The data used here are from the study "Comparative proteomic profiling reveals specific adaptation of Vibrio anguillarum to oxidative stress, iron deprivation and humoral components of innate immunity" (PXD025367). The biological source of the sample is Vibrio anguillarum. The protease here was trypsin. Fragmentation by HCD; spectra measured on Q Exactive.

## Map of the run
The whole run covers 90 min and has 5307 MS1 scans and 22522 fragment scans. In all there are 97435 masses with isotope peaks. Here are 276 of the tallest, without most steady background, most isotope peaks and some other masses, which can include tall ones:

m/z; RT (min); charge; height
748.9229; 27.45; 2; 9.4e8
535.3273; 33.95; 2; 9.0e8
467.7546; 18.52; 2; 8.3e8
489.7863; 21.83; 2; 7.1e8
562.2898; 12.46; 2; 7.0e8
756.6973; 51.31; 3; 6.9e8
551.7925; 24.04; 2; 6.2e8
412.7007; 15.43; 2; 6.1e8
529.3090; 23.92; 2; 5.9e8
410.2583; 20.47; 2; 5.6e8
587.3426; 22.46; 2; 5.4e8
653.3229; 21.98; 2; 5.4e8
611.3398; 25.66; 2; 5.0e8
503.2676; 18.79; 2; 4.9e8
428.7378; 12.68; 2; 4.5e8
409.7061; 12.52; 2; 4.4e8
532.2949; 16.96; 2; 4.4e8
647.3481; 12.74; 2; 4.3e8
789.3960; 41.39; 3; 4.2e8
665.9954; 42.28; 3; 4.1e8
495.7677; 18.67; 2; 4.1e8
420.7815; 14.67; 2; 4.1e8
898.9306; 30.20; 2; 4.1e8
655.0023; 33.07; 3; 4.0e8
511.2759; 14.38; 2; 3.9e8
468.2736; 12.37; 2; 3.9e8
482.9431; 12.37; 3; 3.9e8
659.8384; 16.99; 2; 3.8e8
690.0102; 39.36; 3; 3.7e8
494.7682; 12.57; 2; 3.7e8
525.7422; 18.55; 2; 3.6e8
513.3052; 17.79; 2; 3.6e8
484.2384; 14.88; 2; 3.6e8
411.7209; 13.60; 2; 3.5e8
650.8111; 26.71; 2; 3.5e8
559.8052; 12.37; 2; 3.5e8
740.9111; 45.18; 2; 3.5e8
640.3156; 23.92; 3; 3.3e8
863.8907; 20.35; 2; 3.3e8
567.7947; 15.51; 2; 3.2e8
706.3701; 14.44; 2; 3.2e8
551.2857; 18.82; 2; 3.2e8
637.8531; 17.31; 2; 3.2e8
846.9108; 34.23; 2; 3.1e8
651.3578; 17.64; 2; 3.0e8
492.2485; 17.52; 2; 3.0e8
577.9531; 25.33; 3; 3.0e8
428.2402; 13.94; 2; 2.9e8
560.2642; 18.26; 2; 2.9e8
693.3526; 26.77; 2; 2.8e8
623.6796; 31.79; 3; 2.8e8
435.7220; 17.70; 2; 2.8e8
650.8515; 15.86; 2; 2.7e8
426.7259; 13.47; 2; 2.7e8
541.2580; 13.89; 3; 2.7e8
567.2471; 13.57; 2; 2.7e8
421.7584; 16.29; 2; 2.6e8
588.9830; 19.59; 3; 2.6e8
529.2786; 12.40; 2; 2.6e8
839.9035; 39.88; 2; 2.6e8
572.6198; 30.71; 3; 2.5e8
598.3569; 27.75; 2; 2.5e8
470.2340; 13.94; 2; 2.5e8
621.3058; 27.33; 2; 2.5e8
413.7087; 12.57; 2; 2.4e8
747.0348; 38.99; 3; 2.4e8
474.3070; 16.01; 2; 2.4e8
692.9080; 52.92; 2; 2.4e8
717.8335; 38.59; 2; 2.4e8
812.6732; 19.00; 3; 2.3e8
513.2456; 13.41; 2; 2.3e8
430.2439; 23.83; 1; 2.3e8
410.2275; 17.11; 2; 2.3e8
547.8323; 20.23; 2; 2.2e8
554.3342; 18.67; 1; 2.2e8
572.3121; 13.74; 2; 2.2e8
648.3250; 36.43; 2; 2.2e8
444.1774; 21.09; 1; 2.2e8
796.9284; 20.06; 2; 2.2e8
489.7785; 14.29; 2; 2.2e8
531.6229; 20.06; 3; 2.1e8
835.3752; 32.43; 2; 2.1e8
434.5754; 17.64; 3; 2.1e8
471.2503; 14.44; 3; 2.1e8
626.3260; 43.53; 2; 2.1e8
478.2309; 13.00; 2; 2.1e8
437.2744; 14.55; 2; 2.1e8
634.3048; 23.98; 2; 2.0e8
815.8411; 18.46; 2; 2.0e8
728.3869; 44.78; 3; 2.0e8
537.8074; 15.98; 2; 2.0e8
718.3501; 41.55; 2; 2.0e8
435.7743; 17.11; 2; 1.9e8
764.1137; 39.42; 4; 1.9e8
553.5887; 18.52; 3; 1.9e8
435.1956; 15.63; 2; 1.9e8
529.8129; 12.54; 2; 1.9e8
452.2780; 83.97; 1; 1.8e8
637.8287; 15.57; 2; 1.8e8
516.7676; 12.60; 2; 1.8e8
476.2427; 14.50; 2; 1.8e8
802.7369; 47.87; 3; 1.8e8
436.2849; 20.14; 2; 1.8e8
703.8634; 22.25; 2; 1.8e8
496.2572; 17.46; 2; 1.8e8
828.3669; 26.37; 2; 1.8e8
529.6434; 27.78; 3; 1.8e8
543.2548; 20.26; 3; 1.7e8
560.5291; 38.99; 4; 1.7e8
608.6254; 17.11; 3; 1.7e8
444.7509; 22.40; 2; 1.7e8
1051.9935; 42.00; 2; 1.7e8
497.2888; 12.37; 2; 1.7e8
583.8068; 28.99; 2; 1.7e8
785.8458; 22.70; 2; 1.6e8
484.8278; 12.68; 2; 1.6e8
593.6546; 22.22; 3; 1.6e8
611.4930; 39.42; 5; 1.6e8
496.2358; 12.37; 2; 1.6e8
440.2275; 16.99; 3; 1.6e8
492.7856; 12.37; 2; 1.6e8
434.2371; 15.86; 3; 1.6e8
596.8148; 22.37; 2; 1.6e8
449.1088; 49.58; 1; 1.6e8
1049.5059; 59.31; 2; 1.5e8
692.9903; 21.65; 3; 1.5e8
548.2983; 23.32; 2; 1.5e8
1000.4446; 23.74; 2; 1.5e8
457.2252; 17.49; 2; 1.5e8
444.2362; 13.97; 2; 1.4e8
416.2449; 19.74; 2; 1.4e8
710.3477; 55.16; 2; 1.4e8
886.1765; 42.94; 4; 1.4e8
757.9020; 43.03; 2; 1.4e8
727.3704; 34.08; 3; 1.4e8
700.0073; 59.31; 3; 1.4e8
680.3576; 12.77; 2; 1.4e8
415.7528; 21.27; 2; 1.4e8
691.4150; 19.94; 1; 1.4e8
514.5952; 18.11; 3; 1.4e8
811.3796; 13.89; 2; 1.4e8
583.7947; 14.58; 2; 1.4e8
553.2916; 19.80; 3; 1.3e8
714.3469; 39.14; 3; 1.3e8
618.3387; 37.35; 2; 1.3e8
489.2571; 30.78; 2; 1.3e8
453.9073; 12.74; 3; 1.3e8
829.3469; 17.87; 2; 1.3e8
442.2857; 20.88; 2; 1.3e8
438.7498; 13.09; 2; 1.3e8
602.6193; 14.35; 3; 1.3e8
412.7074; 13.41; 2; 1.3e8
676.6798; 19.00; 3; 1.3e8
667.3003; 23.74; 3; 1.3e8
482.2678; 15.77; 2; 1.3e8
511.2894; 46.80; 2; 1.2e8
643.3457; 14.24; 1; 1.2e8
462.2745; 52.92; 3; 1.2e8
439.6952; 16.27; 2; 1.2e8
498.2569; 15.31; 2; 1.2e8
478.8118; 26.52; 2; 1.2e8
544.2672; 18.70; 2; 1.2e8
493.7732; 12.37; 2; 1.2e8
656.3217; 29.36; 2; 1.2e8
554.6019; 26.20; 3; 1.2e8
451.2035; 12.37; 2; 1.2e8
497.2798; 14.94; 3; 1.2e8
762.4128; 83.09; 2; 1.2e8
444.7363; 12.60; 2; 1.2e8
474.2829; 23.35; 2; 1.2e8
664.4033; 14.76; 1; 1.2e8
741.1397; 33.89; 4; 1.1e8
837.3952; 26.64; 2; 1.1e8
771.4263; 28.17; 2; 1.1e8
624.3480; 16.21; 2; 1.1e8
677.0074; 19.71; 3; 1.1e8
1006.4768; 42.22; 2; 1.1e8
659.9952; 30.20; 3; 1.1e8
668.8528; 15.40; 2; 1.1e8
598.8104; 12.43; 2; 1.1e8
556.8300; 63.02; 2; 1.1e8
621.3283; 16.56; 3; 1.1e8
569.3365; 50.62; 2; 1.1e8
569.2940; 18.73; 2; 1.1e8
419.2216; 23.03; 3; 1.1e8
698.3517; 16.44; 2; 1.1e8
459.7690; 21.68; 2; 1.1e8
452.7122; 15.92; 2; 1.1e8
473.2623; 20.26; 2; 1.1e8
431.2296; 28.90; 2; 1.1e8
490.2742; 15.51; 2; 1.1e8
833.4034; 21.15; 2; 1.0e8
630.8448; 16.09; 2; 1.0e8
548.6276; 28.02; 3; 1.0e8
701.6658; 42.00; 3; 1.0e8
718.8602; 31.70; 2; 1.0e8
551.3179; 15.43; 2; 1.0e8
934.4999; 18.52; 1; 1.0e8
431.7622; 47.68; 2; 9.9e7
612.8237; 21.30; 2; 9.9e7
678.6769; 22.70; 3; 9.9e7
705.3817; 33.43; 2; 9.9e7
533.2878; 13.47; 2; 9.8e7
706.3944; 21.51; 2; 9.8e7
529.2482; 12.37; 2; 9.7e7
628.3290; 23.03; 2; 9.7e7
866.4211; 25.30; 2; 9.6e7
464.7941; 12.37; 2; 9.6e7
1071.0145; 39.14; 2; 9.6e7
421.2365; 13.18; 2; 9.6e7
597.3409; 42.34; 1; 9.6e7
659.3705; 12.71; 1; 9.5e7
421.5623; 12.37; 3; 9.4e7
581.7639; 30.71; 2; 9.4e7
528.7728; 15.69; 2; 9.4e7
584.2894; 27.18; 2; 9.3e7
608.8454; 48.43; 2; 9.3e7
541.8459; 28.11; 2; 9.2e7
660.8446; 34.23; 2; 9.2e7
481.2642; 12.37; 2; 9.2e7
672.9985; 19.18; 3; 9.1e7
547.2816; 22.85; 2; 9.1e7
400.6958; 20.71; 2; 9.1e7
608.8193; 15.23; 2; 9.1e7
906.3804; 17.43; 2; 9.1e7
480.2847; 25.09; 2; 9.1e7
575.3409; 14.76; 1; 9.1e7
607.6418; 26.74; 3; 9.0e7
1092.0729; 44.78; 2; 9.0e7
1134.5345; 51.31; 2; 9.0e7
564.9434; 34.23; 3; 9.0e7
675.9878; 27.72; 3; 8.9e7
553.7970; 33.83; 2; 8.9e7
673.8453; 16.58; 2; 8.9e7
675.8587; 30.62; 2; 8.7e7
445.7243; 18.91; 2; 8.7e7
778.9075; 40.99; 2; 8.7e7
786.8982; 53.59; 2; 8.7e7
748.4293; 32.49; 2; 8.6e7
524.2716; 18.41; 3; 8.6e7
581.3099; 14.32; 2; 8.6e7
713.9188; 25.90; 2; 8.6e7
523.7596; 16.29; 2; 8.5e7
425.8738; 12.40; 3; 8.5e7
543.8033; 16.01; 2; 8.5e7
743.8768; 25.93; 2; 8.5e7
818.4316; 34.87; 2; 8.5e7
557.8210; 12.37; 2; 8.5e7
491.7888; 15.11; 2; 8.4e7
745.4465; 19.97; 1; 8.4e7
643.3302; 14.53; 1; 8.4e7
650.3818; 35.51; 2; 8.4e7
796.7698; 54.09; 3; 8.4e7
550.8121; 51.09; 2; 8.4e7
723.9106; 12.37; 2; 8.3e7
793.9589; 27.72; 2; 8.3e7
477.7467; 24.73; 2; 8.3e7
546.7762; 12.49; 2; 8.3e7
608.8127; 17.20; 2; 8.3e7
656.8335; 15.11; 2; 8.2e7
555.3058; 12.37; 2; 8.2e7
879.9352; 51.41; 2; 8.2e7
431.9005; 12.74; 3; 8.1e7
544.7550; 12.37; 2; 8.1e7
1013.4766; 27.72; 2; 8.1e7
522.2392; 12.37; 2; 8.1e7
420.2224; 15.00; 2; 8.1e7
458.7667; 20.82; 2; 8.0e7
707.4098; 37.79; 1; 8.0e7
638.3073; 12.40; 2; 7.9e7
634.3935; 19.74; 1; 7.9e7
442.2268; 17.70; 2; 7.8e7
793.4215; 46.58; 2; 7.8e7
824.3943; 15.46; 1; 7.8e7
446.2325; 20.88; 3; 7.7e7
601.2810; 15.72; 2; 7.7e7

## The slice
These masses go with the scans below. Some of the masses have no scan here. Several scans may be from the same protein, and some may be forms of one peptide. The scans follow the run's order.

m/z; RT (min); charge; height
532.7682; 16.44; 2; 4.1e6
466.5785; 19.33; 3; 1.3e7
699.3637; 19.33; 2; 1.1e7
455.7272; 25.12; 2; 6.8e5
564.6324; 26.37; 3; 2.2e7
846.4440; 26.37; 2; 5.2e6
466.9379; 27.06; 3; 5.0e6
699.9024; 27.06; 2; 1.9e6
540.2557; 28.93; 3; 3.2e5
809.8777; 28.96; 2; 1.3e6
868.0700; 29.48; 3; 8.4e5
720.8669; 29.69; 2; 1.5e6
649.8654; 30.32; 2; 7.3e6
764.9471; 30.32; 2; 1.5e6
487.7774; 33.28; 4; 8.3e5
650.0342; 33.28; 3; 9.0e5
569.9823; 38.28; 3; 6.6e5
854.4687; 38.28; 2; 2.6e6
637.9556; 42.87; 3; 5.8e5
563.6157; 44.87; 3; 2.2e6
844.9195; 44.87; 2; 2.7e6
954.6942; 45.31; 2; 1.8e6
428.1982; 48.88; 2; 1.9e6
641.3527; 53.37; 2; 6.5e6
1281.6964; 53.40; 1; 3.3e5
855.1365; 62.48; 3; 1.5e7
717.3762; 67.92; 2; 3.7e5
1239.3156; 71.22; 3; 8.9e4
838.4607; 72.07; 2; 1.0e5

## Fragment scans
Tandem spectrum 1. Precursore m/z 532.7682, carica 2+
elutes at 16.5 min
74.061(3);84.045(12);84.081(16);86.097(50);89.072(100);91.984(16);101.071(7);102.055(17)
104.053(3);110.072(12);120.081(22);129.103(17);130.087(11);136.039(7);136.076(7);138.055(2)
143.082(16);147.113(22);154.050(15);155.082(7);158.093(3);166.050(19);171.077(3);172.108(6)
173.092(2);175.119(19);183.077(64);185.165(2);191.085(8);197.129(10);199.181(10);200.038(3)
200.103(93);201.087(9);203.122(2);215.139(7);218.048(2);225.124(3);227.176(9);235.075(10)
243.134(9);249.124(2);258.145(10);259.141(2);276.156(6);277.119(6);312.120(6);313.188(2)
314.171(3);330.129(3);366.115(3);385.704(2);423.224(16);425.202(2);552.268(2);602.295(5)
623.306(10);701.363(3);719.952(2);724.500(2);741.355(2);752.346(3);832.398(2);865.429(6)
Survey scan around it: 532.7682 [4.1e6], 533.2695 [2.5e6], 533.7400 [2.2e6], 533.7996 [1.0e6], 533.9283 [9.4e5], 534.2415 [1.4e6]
Annotated peaks:
147.113 y(1) +K
276.156 y(2) +E
423.224 y(3) +F
552.268 y(4) +E
623.306 y(5) +A
752.346 y(6) +E
865.429 y(7) +L
200.103 b(2) +AQ
313.188 b(3) +L
129.103 y(1)-H2O
130.087 y(1)-NH3
258.145 y(2)-H2O
183.077 b(2)-NH3
425.202 b(4)-NH3
172.108 a(2)
173.092 int. EA-CO
201.087 int. EA
215.139 int. LE-CO
225.124 int. LE-H2O
243.134 int. LE
249.124 int. EF-CO
277.119 int. EF
312.120 int. EAE-H2O
314.171 int. LEA
330.129 int. EAE
84.045 imm. E-H2O
84.081 imm. K-NH3
86.097 imm. L/I
101.071 imm. Q
102.055 imm. E
120.081 imm. F
Possible identities:
1. AQLEAEFEK (confidence 99%)
Protein: DUF406 family protein (EAY07_14205, A0AAW4AXY1)
Looks chimeric with: SM[+15.9949]MVYYTR, charge 2, m/z 533.74; its peaks: y(1) 175.119, b(2) 235.075, b(3) 366.115, y(4) 602.295, y(5) 701.363, y(6) 832.398

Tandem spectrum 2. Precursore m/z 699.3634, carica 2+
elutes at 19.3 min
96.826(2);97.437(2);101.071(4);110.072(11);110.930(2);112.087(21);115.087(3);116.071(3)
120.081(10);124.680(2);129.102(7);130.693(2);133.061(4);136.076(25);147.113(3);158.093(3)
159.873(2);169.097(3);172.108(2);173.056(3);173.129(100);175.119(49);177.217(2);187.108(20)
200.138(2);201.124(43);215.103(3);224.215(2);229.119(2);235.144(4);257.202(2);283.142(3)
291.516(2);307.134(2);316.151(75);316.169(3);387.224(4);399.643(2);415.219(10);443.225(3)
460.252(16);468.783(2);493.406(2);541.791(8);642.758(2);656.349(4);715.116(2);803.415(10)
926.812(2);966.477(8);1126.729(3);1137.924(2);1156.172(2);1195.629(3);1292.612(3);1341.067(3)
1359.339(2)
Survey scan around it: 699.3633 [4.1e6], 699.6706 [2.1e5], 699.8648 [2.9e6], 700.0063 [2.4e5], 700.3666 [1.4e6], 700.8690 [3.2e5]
Annotated peaks:
175.119 y(1) +R
460.252 y(4) +PTS
541.791 y(9)²⁺
201.124 b(2) +SL
316.151 b(3) +D
415.219 b(4) +V
158.093 y(1)-NH3
443.225 y(4)-NH3
656.349 y(6)-NH3
803.415 y(7)-NH3
966.477 y(8)-NH3
173.129 a(2)
387.224 a(4)
187.108 int. DV-CO
215.103 int. DV
229.119 int. LD
112.087 imm. R-NH3
120.081 imm. F
136.076 imm. Y
Possible identities:
1. SLDVYFGRPTSR (confidence 90%)
Protein: Small ribosomal subunit protein uS9 (rpsI, A0A191W683)

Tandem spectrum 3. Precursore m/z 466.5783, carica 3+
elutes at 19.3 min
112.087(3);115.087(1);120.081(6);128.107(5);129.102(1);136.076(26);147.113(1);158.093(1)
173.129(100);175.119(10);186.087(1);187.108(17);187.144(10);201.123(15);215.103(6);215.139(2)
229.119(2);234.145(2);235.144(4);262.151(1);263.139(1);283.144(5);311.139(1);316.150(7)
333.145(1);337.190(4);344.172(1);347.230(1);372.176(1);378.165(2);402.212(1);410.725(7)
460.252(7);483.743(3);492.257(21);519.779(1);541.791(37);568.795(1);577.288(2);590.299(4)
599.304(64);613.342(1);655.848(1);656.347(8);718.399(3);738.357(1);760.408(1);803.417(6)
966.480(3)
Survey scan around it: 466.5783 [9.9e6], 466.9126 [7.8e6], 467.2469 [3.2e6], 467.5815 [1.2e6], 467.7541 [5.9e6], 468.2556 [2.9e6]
The same neutral mass as scan 2, at another charge and at about the same time. Recurring here: that scan's b(2), b(3), y(1), y(4) and y(9)²⁺.
Annotated peaks:
175.119 y(1) +R
262.151 y(2) +S
460.252 y(4) +PT
337.190 y(6)²⁺ +GR
410.725 y(7)²⁺ +F
492.257 y(8)²⁺ +Y
541.791 y(9)²⁺ +V
599.304 y(10)²⁺ +D
655.848 y(11)²⁺ +L
201.123 b(2) +SL
316.150 b(3) +D
568.795 b(10)²⁺
158.093 y(1)-NH3
656.347 y(6)-NH3
803.417 y(7)-NH3
402.212 y(7)-NH3²⁺
966.480 y(8)-NH3
483.743 y(8)-NH3²⁺
590.299 y(10)-H2O²⁺
173.129 a(2)
187.108 int. DV-CO
215.103 int. DV
229.119 int. LD
235.144 int. VY-CO
263.139 int. VY
283.144 int. YF-CO
311.139 int. YF
378.165 int. DVY
112.087 imm. R-NH3
120.081 imm. F
136.076 imm. Y
Possible identities:
1. SLDVYFGRPTSR (confidence 99%)
Protein: Small ribosomal subunit protein uS9 (rpsI, A0A191W683)

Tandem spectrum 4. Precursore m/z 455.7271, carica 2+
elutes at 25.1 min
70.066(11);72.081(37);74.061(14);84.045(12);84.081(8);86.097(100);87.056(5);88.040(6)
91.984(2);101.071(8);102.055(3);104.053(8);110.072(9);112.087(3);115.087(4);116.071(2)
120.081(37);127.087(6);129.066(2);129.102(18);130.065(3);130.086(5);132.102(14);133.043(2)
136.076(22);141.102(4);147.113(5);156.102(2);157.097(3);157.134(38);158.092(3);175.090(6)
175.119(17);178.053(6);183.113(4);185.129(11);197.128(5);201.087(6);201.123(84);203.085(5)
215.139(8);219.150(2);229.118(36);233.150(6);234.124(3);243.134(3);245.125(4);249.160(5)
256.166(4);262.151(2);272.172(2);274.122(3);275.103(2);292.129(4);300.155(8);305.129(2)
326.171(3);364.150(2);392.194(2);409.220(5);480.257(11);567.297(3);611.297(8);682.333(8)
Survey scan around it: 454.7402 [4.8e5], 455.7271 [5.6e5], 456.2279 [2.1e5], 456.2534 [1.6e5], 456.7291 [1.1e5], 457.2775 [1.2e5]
Annotated peaks:
175.119 y(1) +R
262.151 y(2) +S
409.220 y(3) +F
480.257 y(4) +A
611.297 y(5) +M
682.333 y(6) +A
229.118 b(2) +DL
300.155 b(3) +A
158.092 y(1)-NH3
245.125 y(2)-NH3
392.194 y(3)-NH3
88.040 a(1)
201.123 a(2)
157.134 int. LA-CO
175.090 int. AM-CO
185.129 int. LA
203.085 int. AM
274.122 int. AMA
86.097 imm. L/I
104.053 imm. M
112.087 imm. R-NH3
120.081 imm. F
Possible identities:
1. DLAMAFSR (confidence 90%)
Protein: Fructose-1,6-bisphosphatase (glpX, A0AAW4AXM1)

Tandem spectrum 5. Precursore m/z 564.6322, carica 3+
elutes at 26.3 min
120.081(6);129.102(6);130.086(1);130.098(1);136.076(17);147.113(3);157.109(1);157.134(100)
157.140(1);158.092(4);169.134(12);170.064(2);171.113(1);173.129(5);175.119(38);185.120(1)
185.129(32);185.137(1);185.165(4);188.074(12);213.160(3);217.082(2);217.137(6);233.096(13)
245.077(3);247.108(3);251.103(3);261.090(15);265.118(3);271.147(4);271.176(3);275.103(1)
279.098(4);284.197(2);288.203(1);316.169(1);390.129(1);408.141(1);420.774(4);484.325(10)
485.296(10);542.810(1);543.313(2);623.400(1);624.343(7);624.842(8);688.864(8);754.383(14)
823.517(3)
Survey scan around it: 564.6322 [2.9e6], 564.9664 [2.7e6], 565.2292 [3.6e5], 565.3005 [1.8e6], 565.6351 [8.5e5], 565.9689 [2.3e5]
Annotated peaks:
175.119 y(1) +R
288.203 y(2) +L
484.325 y(4) +PV
420.774 y(7)²⁺ +SLR
485.296 y(8)²⁺ +E
542.810 y(9)²⁺ +D
624.343 y(10)²⁺ +Y
688.864 y(11)²⁺ +E
754.383 y(12)²⁺ +M
185.129 b(2) +AL
316.169 b(3) +M
157.109 y(1)-H2O
158.092 y(1)-NH3
271.176 y(2)-NH3
623.400 y(5)-NH3
823.517 y(7)-NH3
157.134 a(2)
185.165 int. VL-CO
213.160 int. VL
217.082 int. ES
233.096 int. ME-CO
245.077 int. DE
251.103 int. YD-CO
261.090 int. ME
279.098 int. YD
390.129 int. EYD-H2O
408.141 int. EYD
136.076 imm. Y
624.842 y(10)²⁺ 13C
Possible identities:
1. ALMEYDESLRPVLR (confidence 99%)
Protein: Small ribosomal subunit protein uS9 (rpsI, A0A191W683)

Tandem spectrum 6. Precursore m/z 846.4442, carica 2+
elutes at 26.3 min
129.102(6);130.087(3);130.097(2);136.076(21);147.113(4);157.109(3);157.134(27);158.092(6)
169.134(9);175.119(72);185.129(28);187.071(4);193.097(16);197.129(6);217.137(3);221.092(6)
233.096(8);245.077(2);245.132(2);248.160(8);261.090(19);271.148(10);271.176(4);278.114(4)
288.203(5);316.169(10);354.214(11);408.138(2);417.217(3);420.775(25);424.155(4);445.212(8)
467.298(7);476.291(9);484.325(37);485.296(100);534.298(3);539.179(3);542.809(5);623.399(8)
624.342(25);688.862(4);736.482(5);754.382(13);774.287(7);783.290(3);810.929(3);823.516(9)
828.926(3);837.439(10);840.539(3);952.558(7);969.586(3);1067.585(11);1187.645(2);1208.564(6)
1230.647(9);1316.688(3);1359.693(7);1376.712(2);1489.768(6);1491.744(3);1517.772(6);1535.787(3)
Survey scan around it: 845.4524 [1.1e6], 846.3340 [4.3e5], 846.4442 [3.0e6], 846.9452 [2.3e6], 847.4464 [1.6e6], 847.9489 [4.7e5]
The same neutral mass as scan 5, at another charge and at about the same time. Recurring here: that scan's y(2), y(4), y(7)²⁺, y(8)²⁺, y(9)²⁺, y(10)²⁺, y(11)²⁺ and y(12)²⁺.
Annotated peaks:
175.119 y(1) +R
288.203 y(2) +L
484.325 y(4) +PV
840.539 y(7) +SLR
420.775 y(7)²⁺
969.586 y(8) +E
485.296 y(8)²⁺
542.809 y(9)²⁺ +D
624.342 y(10)²⁺ +Y
1376.712 y(11) +E
688.862 y(11)²⁺
754.382 y(12)²⁺ +M
810.929 y(13)²⁺ +L
185.129 b(2) +AL
316.169 b(3) +M
445.212 b(4) +E
1208.564 b(10)
1517.772 b(13) +PVL
157.109 y(1)-H2O
158.092 y(1)-NH3
271.176 y(2)-NH3
467.298 y(4)-NH3
623.399 y(5)-NH3
736.482 y(6)-NH3
823.516 y(7)-NH3
952.558 y(8)-NH3
476.291 y(8)-H2O²⁺
1067.585 y(9)-NH3
534.298 y(9)-NH3²⁺
1230.647 y(10)-NH3
1359.693 y(11)-NH3
157.134 a(2)
417.217 a(4)
1489.768 a(13)
837.439 p-H2O²⁺
169.134 int. PV-CO
197.129 int. PV
217.137 int. LM-CO
233.096 int. ME-CO
245.077 int. DE
245.132 int. LM
261.090 int. ME
408.138 int. EYD
424.155 int. MEY
539.179 int. MEYD
136.076 imm. Y
Possible identities:
1. ALMEYDESLRPVLR (confidence 99%)
Protein: Small ribosomal subunit protein uS9 (rpsI, A0A191W683)

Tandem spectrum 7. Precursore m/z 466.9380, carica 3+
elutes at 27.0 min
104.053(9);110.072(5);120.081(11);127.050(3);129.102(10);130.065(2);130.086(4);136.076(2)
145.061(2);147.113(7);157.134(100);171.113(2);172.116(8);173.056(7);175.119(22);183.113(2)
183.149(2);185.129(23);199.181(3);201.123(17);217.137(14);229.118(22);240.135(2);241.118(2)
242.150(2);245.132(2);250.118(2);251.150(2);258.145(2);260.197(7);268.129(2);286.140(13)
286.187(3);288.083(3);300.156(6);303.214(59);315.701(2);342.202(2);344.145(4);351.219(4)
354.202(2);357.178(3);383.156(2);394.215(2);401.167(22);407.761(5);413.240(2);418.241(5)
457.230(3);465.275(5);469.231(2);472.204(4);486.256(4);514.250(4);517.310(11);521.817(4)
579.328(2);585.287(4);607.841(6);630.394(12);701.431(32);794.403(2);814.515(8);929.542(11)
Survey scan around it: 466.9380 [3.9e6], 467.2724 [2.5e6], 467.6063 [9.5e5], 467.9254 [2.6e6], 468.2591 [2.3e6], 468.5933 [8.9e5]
Annotated peaks:
175.119 y(1) +R
303.214 y(2) +K
418.241 y(3) +D
517.310 y(4) +V
630.394 y(5) +I
315.701 y(5)²⁺
701.431 y(6) +A
351.219 y(6)²⁺
814.515 y(7) +I
407.761 y(7)²⁺
929.542 y(8) +D
465.275 y(8)²⁺
521.817 y(9)²⁺ +I
579.328 y(10)²⁺ +D
607.841 y(11)²⁺ +G
185.129 b(2) +AL
242.150 b(3) +G
357.178 b(4) +D
585.287 b(6) +ID
286.187 y(2)-NH3
157.134 a(2)
145.061 int. GD-CO
171.113 int. LG
173.056 int. GD
201.123 int. DI-CO
229.118 int. DI
286.140 int. LGD
300.156 int. DIA
342.202 int. IDI
344.145 int. DID
401.167 int. GDID
413.240 int. IDIA
457.230 int. DIDI
Possible identities:
1. ALGDIDIAIVDKR (confidence 99%)
Protein: Ribose-phosphate pyrophosphokinase (prs, A0A191W5I5)

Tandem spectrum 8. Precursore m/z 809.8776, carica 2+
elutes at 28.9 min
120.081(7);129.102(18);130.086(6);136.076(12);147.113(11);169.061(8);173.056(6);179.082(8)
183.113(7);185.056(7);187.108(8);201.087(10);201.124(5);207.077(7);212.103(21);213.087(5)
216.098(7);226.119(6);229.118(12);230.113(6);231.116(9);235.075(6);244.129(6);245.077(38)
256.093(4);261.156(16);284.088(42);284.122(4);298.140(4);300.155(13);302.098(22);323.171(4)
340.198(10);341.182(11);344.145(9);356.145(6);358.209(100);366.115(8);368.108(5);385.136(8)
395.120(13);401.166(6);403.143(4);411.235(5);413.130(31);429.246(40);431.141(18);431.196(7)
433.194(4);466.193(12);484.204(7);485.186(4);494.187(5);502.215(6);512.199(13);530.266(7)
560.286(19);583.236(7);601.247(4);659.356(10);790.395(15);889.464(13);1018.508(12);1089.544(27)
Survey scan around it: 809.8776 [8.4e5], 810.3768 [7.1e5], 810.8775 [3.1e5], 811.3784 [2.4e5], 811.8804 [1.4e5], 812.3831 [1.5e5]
Annotated peaks:
147.113 y(1) +K
261.156 y(2) +N
358.209 y(3) +P
429.246 y(4) +A
560.286 y(5) +M
659.356 y(6) +V
790.395 y(7) +M
889.464 y(8) +V
1018.508 y(9) +E
1089.544 y(10) +A
302.098 b(3) +EGD
431.141 b(4) +E
601.247 b(6) +VA
129.102 y(1)-H2O
130.086 y(1)-NH3
244.129 y(2)-NH3
340.198 y(3)-H2O
341.182 y(3)-NH3
411.235 y(4)-H2O
169.061 b(2)-H2O
284.088 b(3)-H2O
413.130 b(4)-H2O
512.199 b(5)-H2O
583.236 b(6)-H2O
403.143 a(4)
173.056 int. GD
201.087 int. AE
201.124 int. EV-CO
212.103 int. PN
229.118 int. EV
231.116 int. VM
245.077 int. DE
300.155 int. EVA
344.145 int. DEV
401.166 int. GDEV
431.196 int. AEVM
433.194 int. MVMA
Possible identities:
1. EGDEVAEVMVMAPNK (confidence 99%)
Protein: DUF406 family protein (EAY07_14205, A0AAW4AXY1)

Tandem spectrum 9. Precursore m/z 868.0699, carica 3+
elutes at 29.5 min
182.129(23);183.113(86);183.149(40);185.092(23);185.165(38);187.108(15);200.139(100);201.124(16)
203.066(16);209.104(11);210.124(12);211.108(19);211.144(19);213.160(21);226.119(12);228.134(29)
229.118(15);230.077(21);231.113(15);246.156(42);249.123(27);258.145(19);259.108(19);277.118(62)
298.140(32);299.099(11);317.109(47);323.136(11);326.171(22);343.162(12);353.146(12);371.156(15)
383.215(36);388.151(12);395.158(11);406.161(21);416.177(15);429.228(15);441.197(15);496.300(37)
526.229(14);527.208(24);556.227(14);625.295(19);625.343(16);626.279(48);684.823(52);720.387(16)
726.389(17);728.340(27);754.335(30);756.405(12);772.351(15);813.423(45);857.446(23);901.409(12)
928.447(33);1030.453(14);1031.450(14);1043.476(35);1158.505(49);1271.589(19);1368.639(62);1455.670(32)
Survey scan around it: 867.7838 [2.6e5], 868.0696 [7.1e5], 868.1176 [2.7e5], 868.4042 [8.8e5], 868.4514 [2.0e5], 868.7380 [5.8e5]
Annotated peaks:
246.156 y(2) +AR
383.215 y(3) +H
496.300 y(4) +L
625.343 y(5) +E
726.389 y(6) +T
813.423 y(7) +S
928.447 y(8) +D
1043.476 y(9) +D
1158.505 y(10) +D
1271.589 y(11) +L
1368.639 y(12) +P
684.823 y(12)²⁺
1455.670 y(13) +S
728.340 y(13)²⁺
228.134 b(2) +QV
772.351 b(7)
210.124 b(2)-H2O
211.108 b(2)-NH3
298.140 b(3)-NH3
526.229 b(5)-H2O
527.208 b(5)-NH3
625.295 b(6)-H2O
626.279 b(6)-NH3
754.335 b(7)-H2O
901.409 b(8)-H2O
1030.453 b(9)-H2O
200.139 a(2)
183.149 int. PL-CO
185.092 int. SP
187.108 int. VS
201.124 int. VE-CO
203.066 int. SD
209.104 int. HA
211.144 int. PL
229.118 int. VE
230.077 int. DN
249.123 int. EF-CO
259.108 int. EF-H2O
277.118 int. EF
299.099 int. SDN-H2O
317.109 int. SDN
326.171 int. PLD
343.162 int. NVE
388.151 int. EFE-H2O
406.161 int. EFE
416.177 int. VSDN
441.197 int. PLDD
556.227 int. PLDDD
1031.450 b(9)-H2O 13C
Possible identities:
1. QVSDNVEFEVSPLDDDSTELHAR (confidence 99%)
Protein: DUF406 family protein (EAY07_14205, A0AAW4AXY1)

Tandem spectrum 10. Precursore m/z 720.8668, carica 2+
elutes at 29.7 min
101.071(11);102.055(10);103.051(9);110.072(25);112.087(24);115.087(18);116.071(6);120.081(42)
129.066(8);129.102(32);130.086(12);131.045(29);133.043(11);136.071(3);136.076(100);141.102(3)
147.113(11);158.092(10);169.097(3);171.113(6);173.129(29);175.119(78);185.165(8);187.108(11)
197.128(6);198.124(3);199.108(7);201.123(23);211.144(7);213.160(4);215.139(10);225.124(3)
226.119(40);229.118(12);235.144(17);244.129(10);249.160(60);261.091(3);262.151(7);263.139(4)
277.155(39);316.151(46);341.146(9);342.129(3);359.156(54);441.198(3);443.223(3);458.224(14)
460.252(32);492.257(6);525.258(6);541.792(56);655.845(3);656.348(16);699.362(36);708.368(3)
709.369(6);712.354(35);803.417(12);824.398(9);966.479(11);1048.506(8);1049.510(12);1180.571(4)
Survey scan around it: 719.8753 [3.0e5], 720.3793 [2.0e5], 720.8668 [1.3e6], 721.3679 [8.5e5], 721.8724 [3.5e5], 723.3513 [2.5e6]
Relative to scan 3, the neutral mass is about 43.01 Da heavier. Shared peaks include that scan's y(1), y(2), y(4), y(8)²⁺, y(9)²⁺ and y(11)²⁺. Shifted by that mass: that scan's b(2) to 244.129, b(3) to 359.156.
Annotated peaks:
175.119 y(1) +R
262.151 y(2) +S
460.252 y(4) +PT
492.257 y(8)²⁺
541.792 y(9)²⁺ +V
655.845 y(11)²⁺ +LD
131.045 b(1) +[+43.0058]-S
244.129 b(2) +L
359.156 b(3) +D
458.224 b(4) +V
158.092 y(1)-NH3
443.223 y(4)-NH3
656.348 y(6)-NH3
803.417 y(7)-NH3
966.479 y(8)-NH3
1180.571 y(10)-NH3
226.119 b(2)-H2O
341.146 b(3)-H2O
103.051 a(1)
712.354 p-NH3²⁺
171.113 int. PT-CO
199.108 int. PT
201.123 int. LD-CO
229.118 int. LD
235.144 int. VY-CO
263.139 int. VY
112.087 imm. R-NH3
120.081 imm. F
136.076 imm. Y
Possible identities:
1. [+43.0058]-SLDVYFGRPTSR (confidence 90%)
Protein: Small ribosomal subunit protein uS9 (rpsI, A0A191W683)

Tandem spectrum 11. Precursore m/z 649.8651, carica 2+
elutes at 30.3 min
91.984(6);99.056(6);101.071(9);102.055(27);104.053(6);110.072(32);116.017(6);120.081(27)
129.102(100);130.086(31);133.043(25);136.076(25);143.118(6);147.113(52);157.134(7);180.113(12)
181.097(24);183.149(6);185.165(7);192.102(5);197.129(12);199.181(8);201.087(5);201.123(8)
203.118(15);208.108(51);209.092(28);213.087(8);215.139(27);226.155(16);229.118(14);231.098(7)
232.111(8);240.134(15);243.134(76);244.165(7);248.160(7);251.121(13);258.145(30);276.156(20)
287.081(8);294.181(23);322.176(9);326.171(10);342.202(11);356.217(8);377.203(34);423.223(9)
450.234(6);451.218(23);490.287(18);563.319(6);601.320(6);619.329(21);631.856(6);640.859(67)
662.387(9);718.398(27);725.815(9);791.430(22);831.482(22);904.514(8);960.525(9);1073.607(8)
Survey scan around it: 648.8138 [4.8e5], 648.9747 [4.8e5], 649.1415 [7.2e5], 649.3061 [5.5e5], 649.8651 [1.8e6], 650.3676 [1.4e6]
Annotated peaks:
147.113 y(1) +K
276.156 y(2) +E
377.203 y(3) +T
490.287 y(4) +L
619.329 y(5) +E
718.398 y(6) +V
831.482 y(7) +L
960.525 y(8) +E
1073.607 y(9) +L
129.102 y(1)-H2O
130.086 y(1)-NH3
258.145 y(2)-H2O
601.320 y(5)-H2O
208.108 b(2)-H2O
209.092 b(2)-NH3
322.176 b(3)-NH3
450.234 b(4)-H2O
451.218 b(4)-NH3
563.319 b(5)-H2O
662.387 b(6)-H2O
791.430 b(7)-H2O
904.514 b(8)-H2O
101.071 a(1)
640.859 p-H2O²⁺
197.129 int. LT-H2O
201.123 int. VE-CO
213.087 int. TE-H2O
215.139 int. LT
229.118 int. VE
231.098 int. TE
243.134 int. LE
342.202 int. ELV
356.217 int. LEL
102.055 imm. E
Possible identities:
1. QPLELVELTEK (confidence 99%)
Protein: Small ribosomal subunit protein uS9 (rpsI, A0A191W683)

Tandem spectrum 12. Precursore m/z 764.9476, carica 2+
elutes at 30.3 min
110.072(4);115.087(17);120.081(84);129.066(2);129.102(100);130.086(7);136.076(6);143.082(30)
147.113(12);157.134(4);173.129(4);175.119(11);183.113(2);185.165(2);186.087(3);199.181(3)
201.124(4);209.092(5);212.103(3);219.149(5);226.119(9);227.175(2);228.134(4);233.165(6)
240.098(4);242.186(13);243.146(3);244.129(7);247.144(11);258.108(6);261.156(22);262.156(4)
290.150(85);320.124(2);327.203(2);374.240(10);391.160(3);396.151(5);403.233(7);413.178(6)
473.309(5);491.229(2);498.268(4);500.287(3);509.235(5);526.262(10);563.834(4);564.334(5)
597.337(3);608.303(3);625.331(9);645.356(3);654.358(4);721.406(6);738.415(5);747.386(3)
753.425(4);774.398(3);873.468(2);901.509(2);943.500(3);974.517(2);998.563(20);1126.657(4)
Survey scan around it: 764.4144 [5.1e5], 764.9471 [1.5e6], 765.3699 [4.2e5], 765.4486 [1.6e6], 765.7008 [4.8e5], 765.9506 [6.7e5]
Annotated peaks:
147.113 y(1) +K
261.156 y(2) +N
374.240 y(3) +I
473.309 y(4) +V
901.509 y(9)
998.563 y(10) +P
1126.657 y(11) +K
563.834 y(11)²⁺
143.082 b(1) +[+43.0058]-V
290.150 b(2) +F
403.233 b(3) +I
943.500 b(9)
129.102 y(1)-H2O
130.086 y(1)-NH3
243.146 y(2)-H2O
244.129 y(2)-NH3
115.087 a(1)
262.156 a(2)
228.134 int. NI
242.186 int. IK
327.203 int. NIV
413.178 int. PGSGN
526.262 int. PGSGNI
120.081 imm. F
564.334 y(11)²⁺ 13C
Possible identities:
1. [+43.0058]-VFIKPGSGNIVINK (confidence 90%)
Protein: Small ribosomal subunit protein uS9 (rpsI, A0A191W683)

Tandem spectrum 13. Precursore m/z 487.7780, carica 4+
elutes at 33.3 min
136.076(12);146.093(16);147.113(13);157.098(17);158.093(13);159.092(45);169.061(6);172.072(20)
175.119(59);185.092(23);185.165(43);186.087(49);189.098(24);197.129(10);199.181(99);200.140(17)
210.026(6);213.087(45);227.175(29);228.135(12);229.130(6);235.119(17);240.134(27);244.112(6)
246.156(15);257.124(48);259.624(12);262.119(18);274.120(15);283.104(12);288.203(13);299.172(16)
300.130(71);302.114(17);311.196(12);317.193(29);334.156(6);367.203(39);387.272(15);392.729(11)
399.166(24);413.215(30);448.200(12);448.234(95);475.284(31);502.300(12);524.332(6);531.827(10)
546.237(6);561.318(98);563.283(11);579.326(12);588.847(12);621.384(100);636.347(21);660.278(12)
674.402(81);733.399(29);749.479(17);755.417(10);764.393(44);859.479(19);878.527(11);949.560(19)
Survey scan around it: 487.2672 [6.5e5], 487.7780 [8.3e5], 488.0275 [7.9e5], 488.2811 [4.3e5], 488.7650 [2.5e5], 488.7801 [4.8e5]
Annotated peaks:
175.119 y(1) +R
288.203 y(2) +L
387.272 y(3) +V
524.332 y(4) +H
621.384 y(5) +P
311.196 y(5)²⁺
749.479 y(6) +K
878.527 y(7) +E
949.560 y(8) +A
475.284 y(8)²⁺
317.193 y(8)³⁺
531.827 y(9)²⁺ +I
588.847 y(10)²⁺ +N
755.417 y(12)²⁺ +WF
227.175 b(2) +IL
158.093 y(1)-NH3
199.181 a(2)
299.172 int. NIA
399.166 int. PDW
448.200 int. WFN
546.237 int. PDWF
660.278 int. PDWFN
159.092 imm. W
Possible identities:
1. ILPDWFNIAEKPHVLR (confidence 99%)
Protein: Metalloprotease PmbA (pmbA, A0AAW4AIA7)

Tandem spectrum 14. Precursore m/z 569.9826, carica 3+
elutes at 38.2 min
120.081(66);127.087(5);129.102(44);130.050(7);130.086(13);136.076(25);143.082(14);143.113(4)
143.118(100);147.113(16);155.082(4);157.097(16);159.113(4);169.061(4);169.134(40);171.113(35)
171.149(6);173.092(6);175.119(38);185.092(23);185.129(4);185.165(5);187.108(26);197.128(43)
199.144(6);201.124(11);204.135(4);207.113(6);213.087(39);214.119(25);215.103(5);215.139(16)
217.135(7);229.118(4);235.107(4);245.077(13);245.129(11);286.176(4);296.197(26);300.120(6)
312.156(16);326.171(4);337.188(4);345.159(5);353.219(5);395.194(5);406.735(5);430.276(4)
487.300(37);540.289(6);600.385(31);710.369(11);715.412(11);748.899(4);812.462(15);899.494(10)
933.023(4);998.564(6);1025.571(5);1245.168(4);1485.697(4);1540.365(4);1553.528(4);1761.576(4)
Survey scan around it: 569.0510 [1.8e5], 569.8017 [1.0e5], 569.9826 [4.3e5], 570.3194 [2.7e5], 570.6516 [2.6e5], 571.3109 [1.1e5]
Annotated peaks:
175.119 y(1) +R
430.276 y(4) +GVV
487.300 y(5) +G
600.385 y(6) +L
715.412 y(7) +D
812.462 y(8) +P
406.735 y(8)²⁺
899.494 y(9) +S
998.564 y(10) +V
171.113 b(2) +GL
710.369 b(7)
143.118 a(2)
214.119 int. GGV
286.176 int. VVS
296.197 int. PVV
300.120 int. SPD
312.156 int. DPV
326.171 int. PDL
Possible identities:
1. GLEDPVVVSPDLGGVVR (confidence 99%)
Protein: Ribose-phosphate pyrophosphokinase (prs, A0A191W5I5)

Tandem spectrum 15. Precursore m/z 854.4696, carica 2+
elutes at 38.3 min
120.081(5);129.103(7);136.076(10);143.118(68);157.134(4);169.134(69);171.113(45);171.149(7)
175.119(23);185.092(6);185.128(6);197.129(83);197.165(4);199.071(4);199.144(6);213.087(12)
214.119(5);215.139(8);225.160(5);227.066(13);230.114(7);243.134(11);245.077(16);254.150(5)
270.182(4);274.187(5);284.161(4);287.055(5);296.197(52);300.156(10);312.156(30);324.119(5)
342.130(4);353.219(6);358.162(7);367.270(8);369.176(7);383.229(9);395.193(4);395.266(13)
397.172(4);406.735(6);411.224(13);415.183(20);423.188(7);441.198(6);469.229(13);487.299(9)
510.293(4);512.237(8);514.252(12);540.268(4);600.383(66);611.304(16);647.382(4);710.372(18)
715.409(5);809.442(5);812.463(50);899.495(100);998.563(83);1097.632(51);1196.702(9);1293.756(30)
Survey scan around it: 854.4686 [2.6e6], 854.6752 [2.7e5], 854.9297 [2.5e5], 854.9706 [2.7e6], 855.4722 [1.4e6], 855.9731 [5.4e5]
The same neutral mass as scan 14, in a different charge state and at about the same time. Recurring here: scan 14's y(1), y(5), y(6), y(7), y(8), y(8)²⁺, y(9) and y(10).
Annotated peaks:
175.119 y(1) +R
274.187 y(2) +V
487.299 y(5) +GGV
600.383 y(6) +L
715.409 y(7) +D
812.463 y(8) +P
406.735 y(8)²⁺
899.495 y(9) +S
998.563 y(10) +V
1097.632 y(11) +V
1196.702 y(12) +V
1293.756 y(13) +P
647.382 y(13)²⁺
171.113 b(2) +GL
300.156 b(3) +E
415.183 b(4) +D
512.237 b(5) +P
611.304 b(6) +V
710.372 b(7) +V
809.442 b(8) +V
397.172 b(4)-H2O
143.118 a(2)
169.134 int. PV-CO
171.149 int. VV-CO
185.092 int. SP
197.129 int. PV
199.144 int. VV
213.087 int. DP
214.119 int. GGV
215.139 int. LE-CO
227.066 int. ED-H2O
243.134 int. LE
245.077 int. ED
284.161 int. VSP
296.197 int. PVV
312.156 int. DPV
324.119 int. EDP-H2O
342.130 int. EDP
358.162 int. LED
383.229 int. VVSP
395.266 int. PVVV
411.224 int. DPVV
441.198 int. EDPV
Possible identities:
1. GLEDPVVVSPDLGGVVR (confidence 99%)
Protein: Ribose-phosphate pyrophosphokinase (prs, A0A191W5I5)

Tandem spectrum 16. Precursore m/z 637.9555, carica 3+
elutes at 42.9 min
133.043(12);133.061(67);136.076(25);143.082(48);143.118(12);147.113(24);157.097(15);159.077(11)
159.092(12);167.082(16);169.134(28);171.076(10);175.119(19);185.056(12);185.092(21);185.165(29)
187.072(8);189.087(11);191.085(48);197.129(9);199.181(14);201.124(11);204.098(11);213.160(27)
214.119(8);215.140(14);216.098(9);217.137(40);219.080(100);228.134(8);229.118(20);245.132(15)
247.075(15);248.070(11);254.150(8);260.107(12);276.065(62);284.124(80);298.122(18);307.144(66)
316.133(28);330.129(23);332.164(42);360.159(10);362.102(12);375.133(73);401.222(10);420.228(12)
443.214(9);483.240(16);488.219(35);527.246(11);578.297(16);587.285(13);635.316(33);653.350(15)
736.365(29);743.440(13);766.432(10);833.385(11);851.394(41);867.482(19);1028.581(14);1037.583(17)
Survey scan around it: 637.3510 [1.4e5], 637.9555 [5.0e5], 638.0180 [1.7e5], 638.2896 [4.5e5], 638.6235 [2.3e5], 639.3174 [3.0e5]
Annotated peaks:
147.113 y(1) +K
307.144 y(2) +C[+57.0215]
420.228 y(3) +L
578.297 y(5) +GT
635.316 y(6) +G
736.365 y(7) +T
851.394 y(8) +D
276.065 b(2) +DC[+57.0215]
375.133 b(3) +V
488.219 b(4) +I
587.285 b(5) +V
833.385 y(8)-H2O
248.070 a(2)
216.098 int. TGG
330.129 int. VDD
360.159 int. DMI
362.102 int. DDM
443.214 int. IVDD
133.043 imm. C(cam)
Possible identities:
1. DC[+57.0215]VIVDDMIDTGGTLC[+57.0215]K (confidence 99%)
Protein: Ribose-phosphate pyrophosphokinase (prs, A0A191W5I5)
Looks chimeric with: SMIIPSMIGLTIAVHNGR, charge 3, m/z 637.35; its peaks: y(1) 175.119, b(2) 219.080, b(3) 332.164, y(4) 483.240, y(6) 653.350, y(7) 766.432, y(8) 867.482, y(10) 1037.583

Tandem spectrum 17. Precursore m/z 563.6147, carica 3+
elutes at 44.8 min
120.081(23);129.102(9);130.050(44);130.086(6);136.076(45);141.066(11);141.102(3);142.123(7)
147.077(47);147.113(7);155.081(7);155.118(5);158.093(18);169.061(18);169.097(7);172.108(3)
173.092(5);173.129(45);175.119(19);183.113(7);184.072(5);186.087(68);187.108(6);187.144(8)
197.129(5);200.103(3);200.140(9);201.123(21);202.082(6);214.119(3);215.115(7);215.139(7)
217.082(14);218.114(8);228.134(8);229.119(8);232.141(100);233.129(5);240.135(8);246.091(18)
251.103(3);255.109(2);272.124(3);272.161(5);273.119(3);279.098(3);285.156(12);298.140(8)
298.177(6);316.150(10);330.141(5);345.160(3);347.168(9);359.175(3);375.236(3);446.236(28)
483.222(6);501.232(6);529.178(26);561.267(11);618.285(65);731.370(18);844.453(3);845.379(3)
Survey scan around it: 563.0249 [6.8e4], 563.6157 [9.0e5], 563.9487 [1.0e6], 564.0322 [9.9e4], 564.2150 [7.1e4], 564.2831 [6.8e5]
Annotated peaks:
175.119 y(1) +R
232.141 y(2) +G
347.168 y(3) +D
446.236 y(4) +V
561.267 y(5) +D
618.285 y(6) +G
731.370 y(7) +I
844.453 y(8) +L
186.087 b(2) +AN
285.156 b(3) +V
501.232 b(5) +SE
845.379 b(8) +VMN
215.115 y(2)-NH3
330.141 y(3)-NH3
169.061 b(2)-NH3
483.222 b(5)-H2O
158.093 a(2)
169.097 int. VS-H2O
187.108 int. VS
200.140 int. NL-CO
201.123 int. EV-CO
214.119 int. NV
217.082 int. SE
228.134 int. NL
229.119 int. EV
246.091 int. MN
272.124 int. GDV
298.140 int. VSE-H2O
316.150 int. VSE
345.160 int. VMN
359.175 int. MNL
Possible identities:
1. ANVSEVMNLIGDVDGR (confidence 99%)
Protein: Ribose-phosphate pyrophosphokinase (prs, A0A191W5I5)

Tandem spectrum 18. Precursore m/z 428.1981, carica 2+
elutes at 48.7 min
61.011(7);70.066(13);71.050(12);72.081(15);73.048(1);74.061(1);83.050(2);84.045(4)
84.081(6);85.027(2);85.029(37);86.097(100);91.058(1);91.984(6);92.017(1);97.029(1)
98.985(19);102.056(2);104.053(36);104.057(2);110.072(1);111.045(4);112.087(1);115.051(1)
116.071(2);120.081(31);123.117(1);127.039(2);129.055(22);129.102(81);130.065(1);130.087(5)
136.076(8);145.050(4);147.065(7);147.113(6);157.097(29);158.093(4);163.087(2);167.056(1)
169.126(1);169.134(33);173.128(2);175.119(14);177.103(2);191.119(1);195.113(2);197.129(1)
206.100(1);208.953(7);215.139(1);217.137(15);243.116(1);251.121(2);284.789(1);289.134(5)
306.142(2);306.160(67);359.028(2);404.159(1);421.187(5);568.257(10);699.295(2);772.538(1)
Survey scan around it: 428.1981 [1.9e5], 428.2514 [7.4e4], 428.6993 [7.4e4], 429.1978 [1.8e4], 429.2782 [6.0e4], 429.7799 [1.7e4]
Annotated peaks: nothing assigned
Possible identities: unassigned

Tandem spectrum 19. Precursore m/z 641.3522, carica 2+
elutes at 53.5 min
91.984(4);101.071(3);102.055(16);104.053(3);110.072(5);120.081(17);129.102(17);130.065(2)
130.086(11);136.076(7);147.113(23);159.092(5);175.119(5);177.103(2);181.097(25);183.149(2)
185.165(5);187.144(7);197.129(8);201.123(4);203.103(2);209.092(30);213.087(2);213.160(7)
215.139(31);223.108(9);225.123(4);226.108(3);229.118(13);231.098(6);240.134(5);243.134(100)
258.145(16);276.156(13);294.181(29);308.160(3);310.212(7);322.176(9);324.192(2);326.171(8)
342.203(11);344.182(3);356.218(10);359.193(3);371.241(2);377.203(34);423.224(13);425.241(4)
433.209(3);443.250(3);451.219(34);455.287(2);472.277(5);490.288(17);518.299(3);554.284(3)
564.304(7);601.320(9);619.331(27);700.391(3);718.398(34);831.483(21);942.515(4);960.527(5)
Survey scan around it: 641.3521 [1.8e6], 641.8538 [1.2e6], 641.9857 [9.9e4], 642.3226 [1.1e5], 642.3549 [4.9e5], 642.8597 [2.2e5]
Compared with scan 11, this peptide measures about 17.03 Da lighter. Recurring here: scan 11's y(1), y(2), y(3), y(4), y(5), y(6), y(7) and y(8).
Annotated peaks:
147.113 y(1) +K
276.156 y(2) +E
377.203 y(3) +T
490.288 y(4) +L
619.331 y(5) +E
718.398 y(6) +V
831.483 y(7) +L
960.527 y(8) +E
209.092 b(2) +[-17.0265]-QP
322.176 b(3) +L
451.219 b(4) +E
564.304 b(5) +L
129.102 y(1)-H2O
130.086 y(1)-NH3
258.145 y(2)-H2O
359.193 y(3)-H2O
472.277 y(4)-H2O
601.320 y(5)-H2O
700.391 y(6)-H2O
942.515 y(8)-H2O
433.209 b(4)-H2O
181.097 a(2)
294.181 a(3)
423.224 a(4)
185.165 int. LV-CO
187.144 int. LT-CO
197.129 int. LT-H2O
201.123 int. VE-CO
203.103 int. TE-CO
213.087 int. TE-H2O
213.160 int. LV
215.139 int. LT
225.123 int. LE-H2O
229.118 int. VE
231.098 int. TE
243.134 int. LE
324.192 int. ELV-H2O
326.171 int. ELT-H2O
342.203 int. ELV
344.182 int. ELT
356.218 int. LEL
443.250 int. VELT
455.287 int. LELV
101.071 imm. Q
102.055 imm. E
Possible identities:
1. [-17.0265]-QPLELVELTEK (confidence 99%)
Protein: Small ribosomal subunit protein uS9 (rpsI, A0A191W683)

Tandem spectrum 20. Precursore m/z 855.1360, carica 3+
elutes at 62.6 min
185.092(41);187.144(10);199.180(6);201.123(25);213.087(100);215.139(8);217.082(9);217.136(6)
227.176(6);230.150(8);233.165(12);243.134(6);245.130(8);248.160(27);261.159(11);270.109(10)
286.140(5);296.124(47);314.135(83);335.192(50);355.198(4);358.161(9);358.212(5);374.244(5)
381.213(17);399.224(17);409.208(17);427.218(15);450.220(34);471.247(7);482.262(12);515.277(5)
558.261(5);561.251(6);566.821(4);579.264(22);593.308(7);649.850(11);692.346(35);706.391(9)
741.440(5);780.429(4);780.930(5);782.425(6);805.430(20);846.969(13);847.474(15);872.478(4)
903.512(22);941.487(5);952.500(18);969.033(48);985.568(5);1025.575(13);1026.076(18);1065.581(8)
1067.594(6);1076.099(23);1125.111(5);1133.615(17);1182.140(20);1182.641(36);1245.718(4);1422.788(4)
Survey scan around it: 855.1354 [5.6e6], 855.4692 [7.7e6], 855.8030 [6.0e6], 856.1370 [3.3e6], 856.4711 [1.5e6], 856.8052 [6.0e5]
Annotated peaks: nothing assigned
Possible identities: unknown

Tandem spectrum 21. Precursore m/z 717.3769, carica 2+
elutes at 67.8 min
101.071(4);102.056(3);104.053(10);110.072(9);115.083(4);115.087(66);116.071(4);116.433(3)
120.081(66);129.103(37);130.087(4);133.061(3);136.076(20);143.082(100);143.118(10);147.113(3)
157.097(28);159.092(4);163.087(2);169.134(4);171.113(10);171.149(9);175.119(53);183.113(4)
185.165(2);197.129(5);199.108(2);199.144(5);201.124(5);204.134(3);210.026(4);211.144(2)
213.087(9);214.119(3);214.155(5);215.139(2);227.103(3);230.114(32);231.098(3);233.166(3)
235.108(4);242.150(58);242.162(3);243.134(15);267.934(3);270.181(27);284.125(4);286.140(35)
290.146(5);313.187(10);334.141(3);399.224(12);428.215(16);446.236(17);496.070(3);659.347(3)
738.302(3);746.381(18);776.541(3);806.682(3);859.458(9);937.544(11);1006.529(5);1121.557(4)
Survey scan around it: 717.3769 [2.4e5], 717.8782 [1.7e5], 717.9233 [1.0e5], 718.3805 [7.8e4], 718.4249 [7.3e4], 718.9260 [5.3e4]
Annotated peaks:
175.119 y(1) +R
290.146 y(2) +D
446.236 y(4) +GV
659.347 y(6) +NV
746.381 y(7) +S
859.458 y(8) +L
1006.529 y(9) +F
1121.557 y(10) +D
143.082 b(1) +[+43.0058]-V
242.150 b(2) +V
313.187 b(3) +A
428.215 b(4) +D
115.087 a(1)
214.155 a(2)
129.103 int. VG-CO
143.118 int. VA-CO
157.097 int. VG
171.113 int. VA
183.113 int. LS-H2O
201.124 int. LS
214.119 int. NV
286.140 int. VAD
334.141 int. ADF
120.081 imm. F
Possible identities:
1. [+43.0058]-VVADFLSNVGVDR (confidence 90%)
Protein: Ribose-phosphate pyrophosphokinase (prs, A0A191W5I5)

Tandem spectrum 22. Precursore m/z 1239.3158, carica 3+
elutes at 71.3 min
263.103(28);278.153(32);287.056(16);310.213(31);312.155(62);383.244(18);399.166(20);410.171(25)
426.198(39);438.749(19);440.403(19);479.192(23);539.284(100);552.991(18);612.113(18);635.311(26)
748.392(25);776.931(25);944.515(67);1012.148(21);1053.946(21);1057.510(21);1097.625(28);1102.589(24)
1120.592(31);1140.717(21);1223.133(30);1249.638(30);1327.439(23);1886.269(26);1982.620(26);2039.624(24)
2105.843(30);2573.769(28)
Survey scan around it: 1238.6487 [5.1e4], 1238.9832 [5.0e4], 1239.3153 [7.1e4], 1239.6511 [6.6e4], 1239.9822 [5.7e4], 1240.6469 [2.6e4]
Annotated peaks:
278.153 y(2) +MK
635.311 y(5) +LED
748.392 y(6) +L
944.515 y(8) +PV
1102.589 y(10) +GT
1249.638 y(11) +F
1120.592 b(10)
310.213 int. PVL
312.155 int. DVP
410.171 int. FFD
426.198 int. PVDN
539.284 int. PVDNI
Possible identities:
1. VLTIDLHAEQIQGFFDVPVDNIFGTPVLLEDMK selected as M+2 (confidence 55%)
Protein: Ribose-phosphate pyrophosphokinase (prs, A0A191W5I5), if the peptide is right

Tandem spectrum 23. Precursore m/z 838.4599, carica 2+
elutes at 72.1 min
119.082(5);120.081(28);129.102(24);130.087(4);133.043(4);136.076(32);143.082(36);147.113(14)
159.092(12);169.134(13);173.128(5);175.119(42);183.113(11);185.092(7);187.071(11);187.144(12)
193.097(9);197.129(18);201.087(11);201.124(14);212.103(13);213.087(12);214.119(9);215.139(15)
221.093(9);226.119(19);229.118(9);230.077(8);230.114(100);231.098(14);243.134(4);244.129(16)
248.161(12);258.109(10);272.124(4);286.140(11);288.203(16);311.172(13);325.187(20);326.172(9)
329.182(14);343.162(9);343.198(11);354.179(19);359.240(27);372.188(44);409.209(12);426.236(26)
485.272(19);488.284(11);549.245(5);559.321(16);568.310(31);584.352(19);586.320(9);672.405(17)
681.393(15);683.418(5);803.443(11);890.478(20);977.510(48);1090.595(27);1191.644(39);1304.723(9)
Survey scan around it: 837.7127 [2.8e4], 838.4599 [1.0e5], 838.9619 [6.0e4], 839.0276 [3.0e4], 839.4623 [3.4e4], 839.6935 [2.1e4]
Annotated peaks:
175.119 y(1) +R
288.203 y(2) +I
359.240 y(3) +A
488.284 y(4) +E
559.321 y(5) +A
672.405 y(6) +L
803.443 y(7) +M
890.478 y(8) +S
977.510 y(9) +S
1090.595 y(10) +L
1191.644 y(11) +T
1304.723 y(12) +L
143.082 b(1) +[+43.0058]-V
244.129 b(2) +T
372.188 b(3) +Q
485.272 b(4) +L
586.320 b(5) +T
226.119 b(2)-H2O
354.179 b(3)-H2O
568.310 b(5)-H2O
681.393 b(6)-H2O
173.128 int. LS-CO
183.113 int. LS-H2O
187.144 int. LT-CO
197.129 int. LT-H2O
201.087 int. AE
201.124 int. LS
212.103 int. TQ-H2O
215.139 int. LT
230.114 int. TQ
272.124 int. AEA
325.187 int. TQL-H2O
343.198 int. TQL
Possible identities:
1. [+43.0058]-VTQLTLSSMLAEAIR (confidence 90%)
Protein: Ribose-phosphate pyrophosphokinase (prs, A0A191W5I5)

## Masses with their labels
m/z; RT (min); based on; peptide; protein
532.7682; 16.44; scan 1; AQLEAEFEK; DUF406 family protein (A0AAW4AXY1)
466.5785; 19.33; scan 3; SLDVYFGRPTSR; rpsI
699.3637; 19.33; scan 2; SLDVYFGRPTSR; rpsI
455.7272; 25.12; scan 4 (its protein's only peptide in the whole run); DLAMAFSR; glpX (rests on one peptide)
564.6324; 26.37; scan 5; ALMEYDESLRPVLR; rpsI
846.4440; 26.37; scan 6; ALMEYDESLRPVLR; rpsI
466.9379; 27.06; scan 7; ALGDIDIAIVDKR; prs
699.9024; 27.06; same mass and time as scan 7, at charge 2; ALGDIDIAIVDKR; prs
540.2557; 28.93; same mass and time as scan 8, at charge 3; EGDEVAEVMVMAPNK; DUF406 family protein (A0AAW4AXY1)
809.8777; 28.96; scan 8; EGDEVAEVMVMAPNK; DUF406 family protein (A0AAW4AXY1)
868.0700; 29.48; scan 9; QVSDNVEFEVSPLDDDSTELHAR; DUF406 family protein (A0AAW4AXY1)
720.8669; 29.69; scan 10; [+43.0058]-SLDVYFGRPTSR; rpsI
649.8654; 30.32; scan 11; QPLELVELTEK; rpsI
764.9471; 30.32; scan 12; [+43.0058]-VFIKPGSGNIVINK; rpsI
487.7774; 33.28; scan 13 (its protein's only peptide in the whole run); ILPDWFNIAEKPHVLR; pmbA (rests on one peptide)
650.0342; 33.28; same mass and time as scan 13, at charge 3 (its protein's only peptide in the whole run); ILPDWFNIAEKPHVLR; pmbA (rests on one peptide)
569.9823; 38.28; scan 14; GLEDPVVVSPDLGGVVR; prs
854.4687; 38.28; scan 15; GLEDPVVVSPDLGGVVR; prs
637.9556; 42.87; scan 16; DC[+57.0215]VIVDDMIDTGGTLC[+57.0215]K; prs
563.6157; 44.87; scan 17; ANVSEVMNLIGDVDGR; prs
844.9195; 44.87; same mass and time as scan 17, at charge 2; ANVSEVMNLIGDVDGR; prs
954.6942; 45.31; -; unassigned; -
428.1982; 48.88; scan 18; unassigned; -
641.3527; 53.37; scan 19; [-17.0265]-QPLELVELTEK; rpsI
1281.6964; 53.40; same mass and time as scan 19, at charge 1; [-17.0265]-QPLELVELTEK; rpsI
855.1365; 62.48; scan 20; unassigned; -
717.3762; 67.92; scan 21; [+43.0058]-VVADFLSNVGVDR; prs
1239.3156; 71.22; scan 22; VLTIDLHAEQIQGFFDVPVDNIFGTPVLLEDMK selected as M+2 (uncertain); prs, if the peptide is right
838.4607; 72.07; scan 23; [+43.0058]-VTQLTLSSMLAEAIR; prs

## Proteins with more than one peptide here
- Scans 1, 8 and 9: 3 peptides of DUF406 family protein (EAY07_14205, A0AAW4AXY1). These scans cover residues 27-50 and 57-79 of its 100 residues.
- Scans 2, 3, 5, 6, 10, 11, 12 and 19: 4 peptides of Small ribosomal subunit protein uS9 (rpsI, A0A191W683). These scans cover residues 19-32, 34-45, 50-60 and 86-99 of its 130 residues.
- Scans 7, 14, 15, 16, 17, 21 and 23: 6 peptides of Ribose-phosphate pyrophosphokinase (prs, A0A191W5I5). These scans cover residues 112-124, 160-176, 183-195, 199-231 and 287-301 of its 314 residues. Scan 22 may belong here too.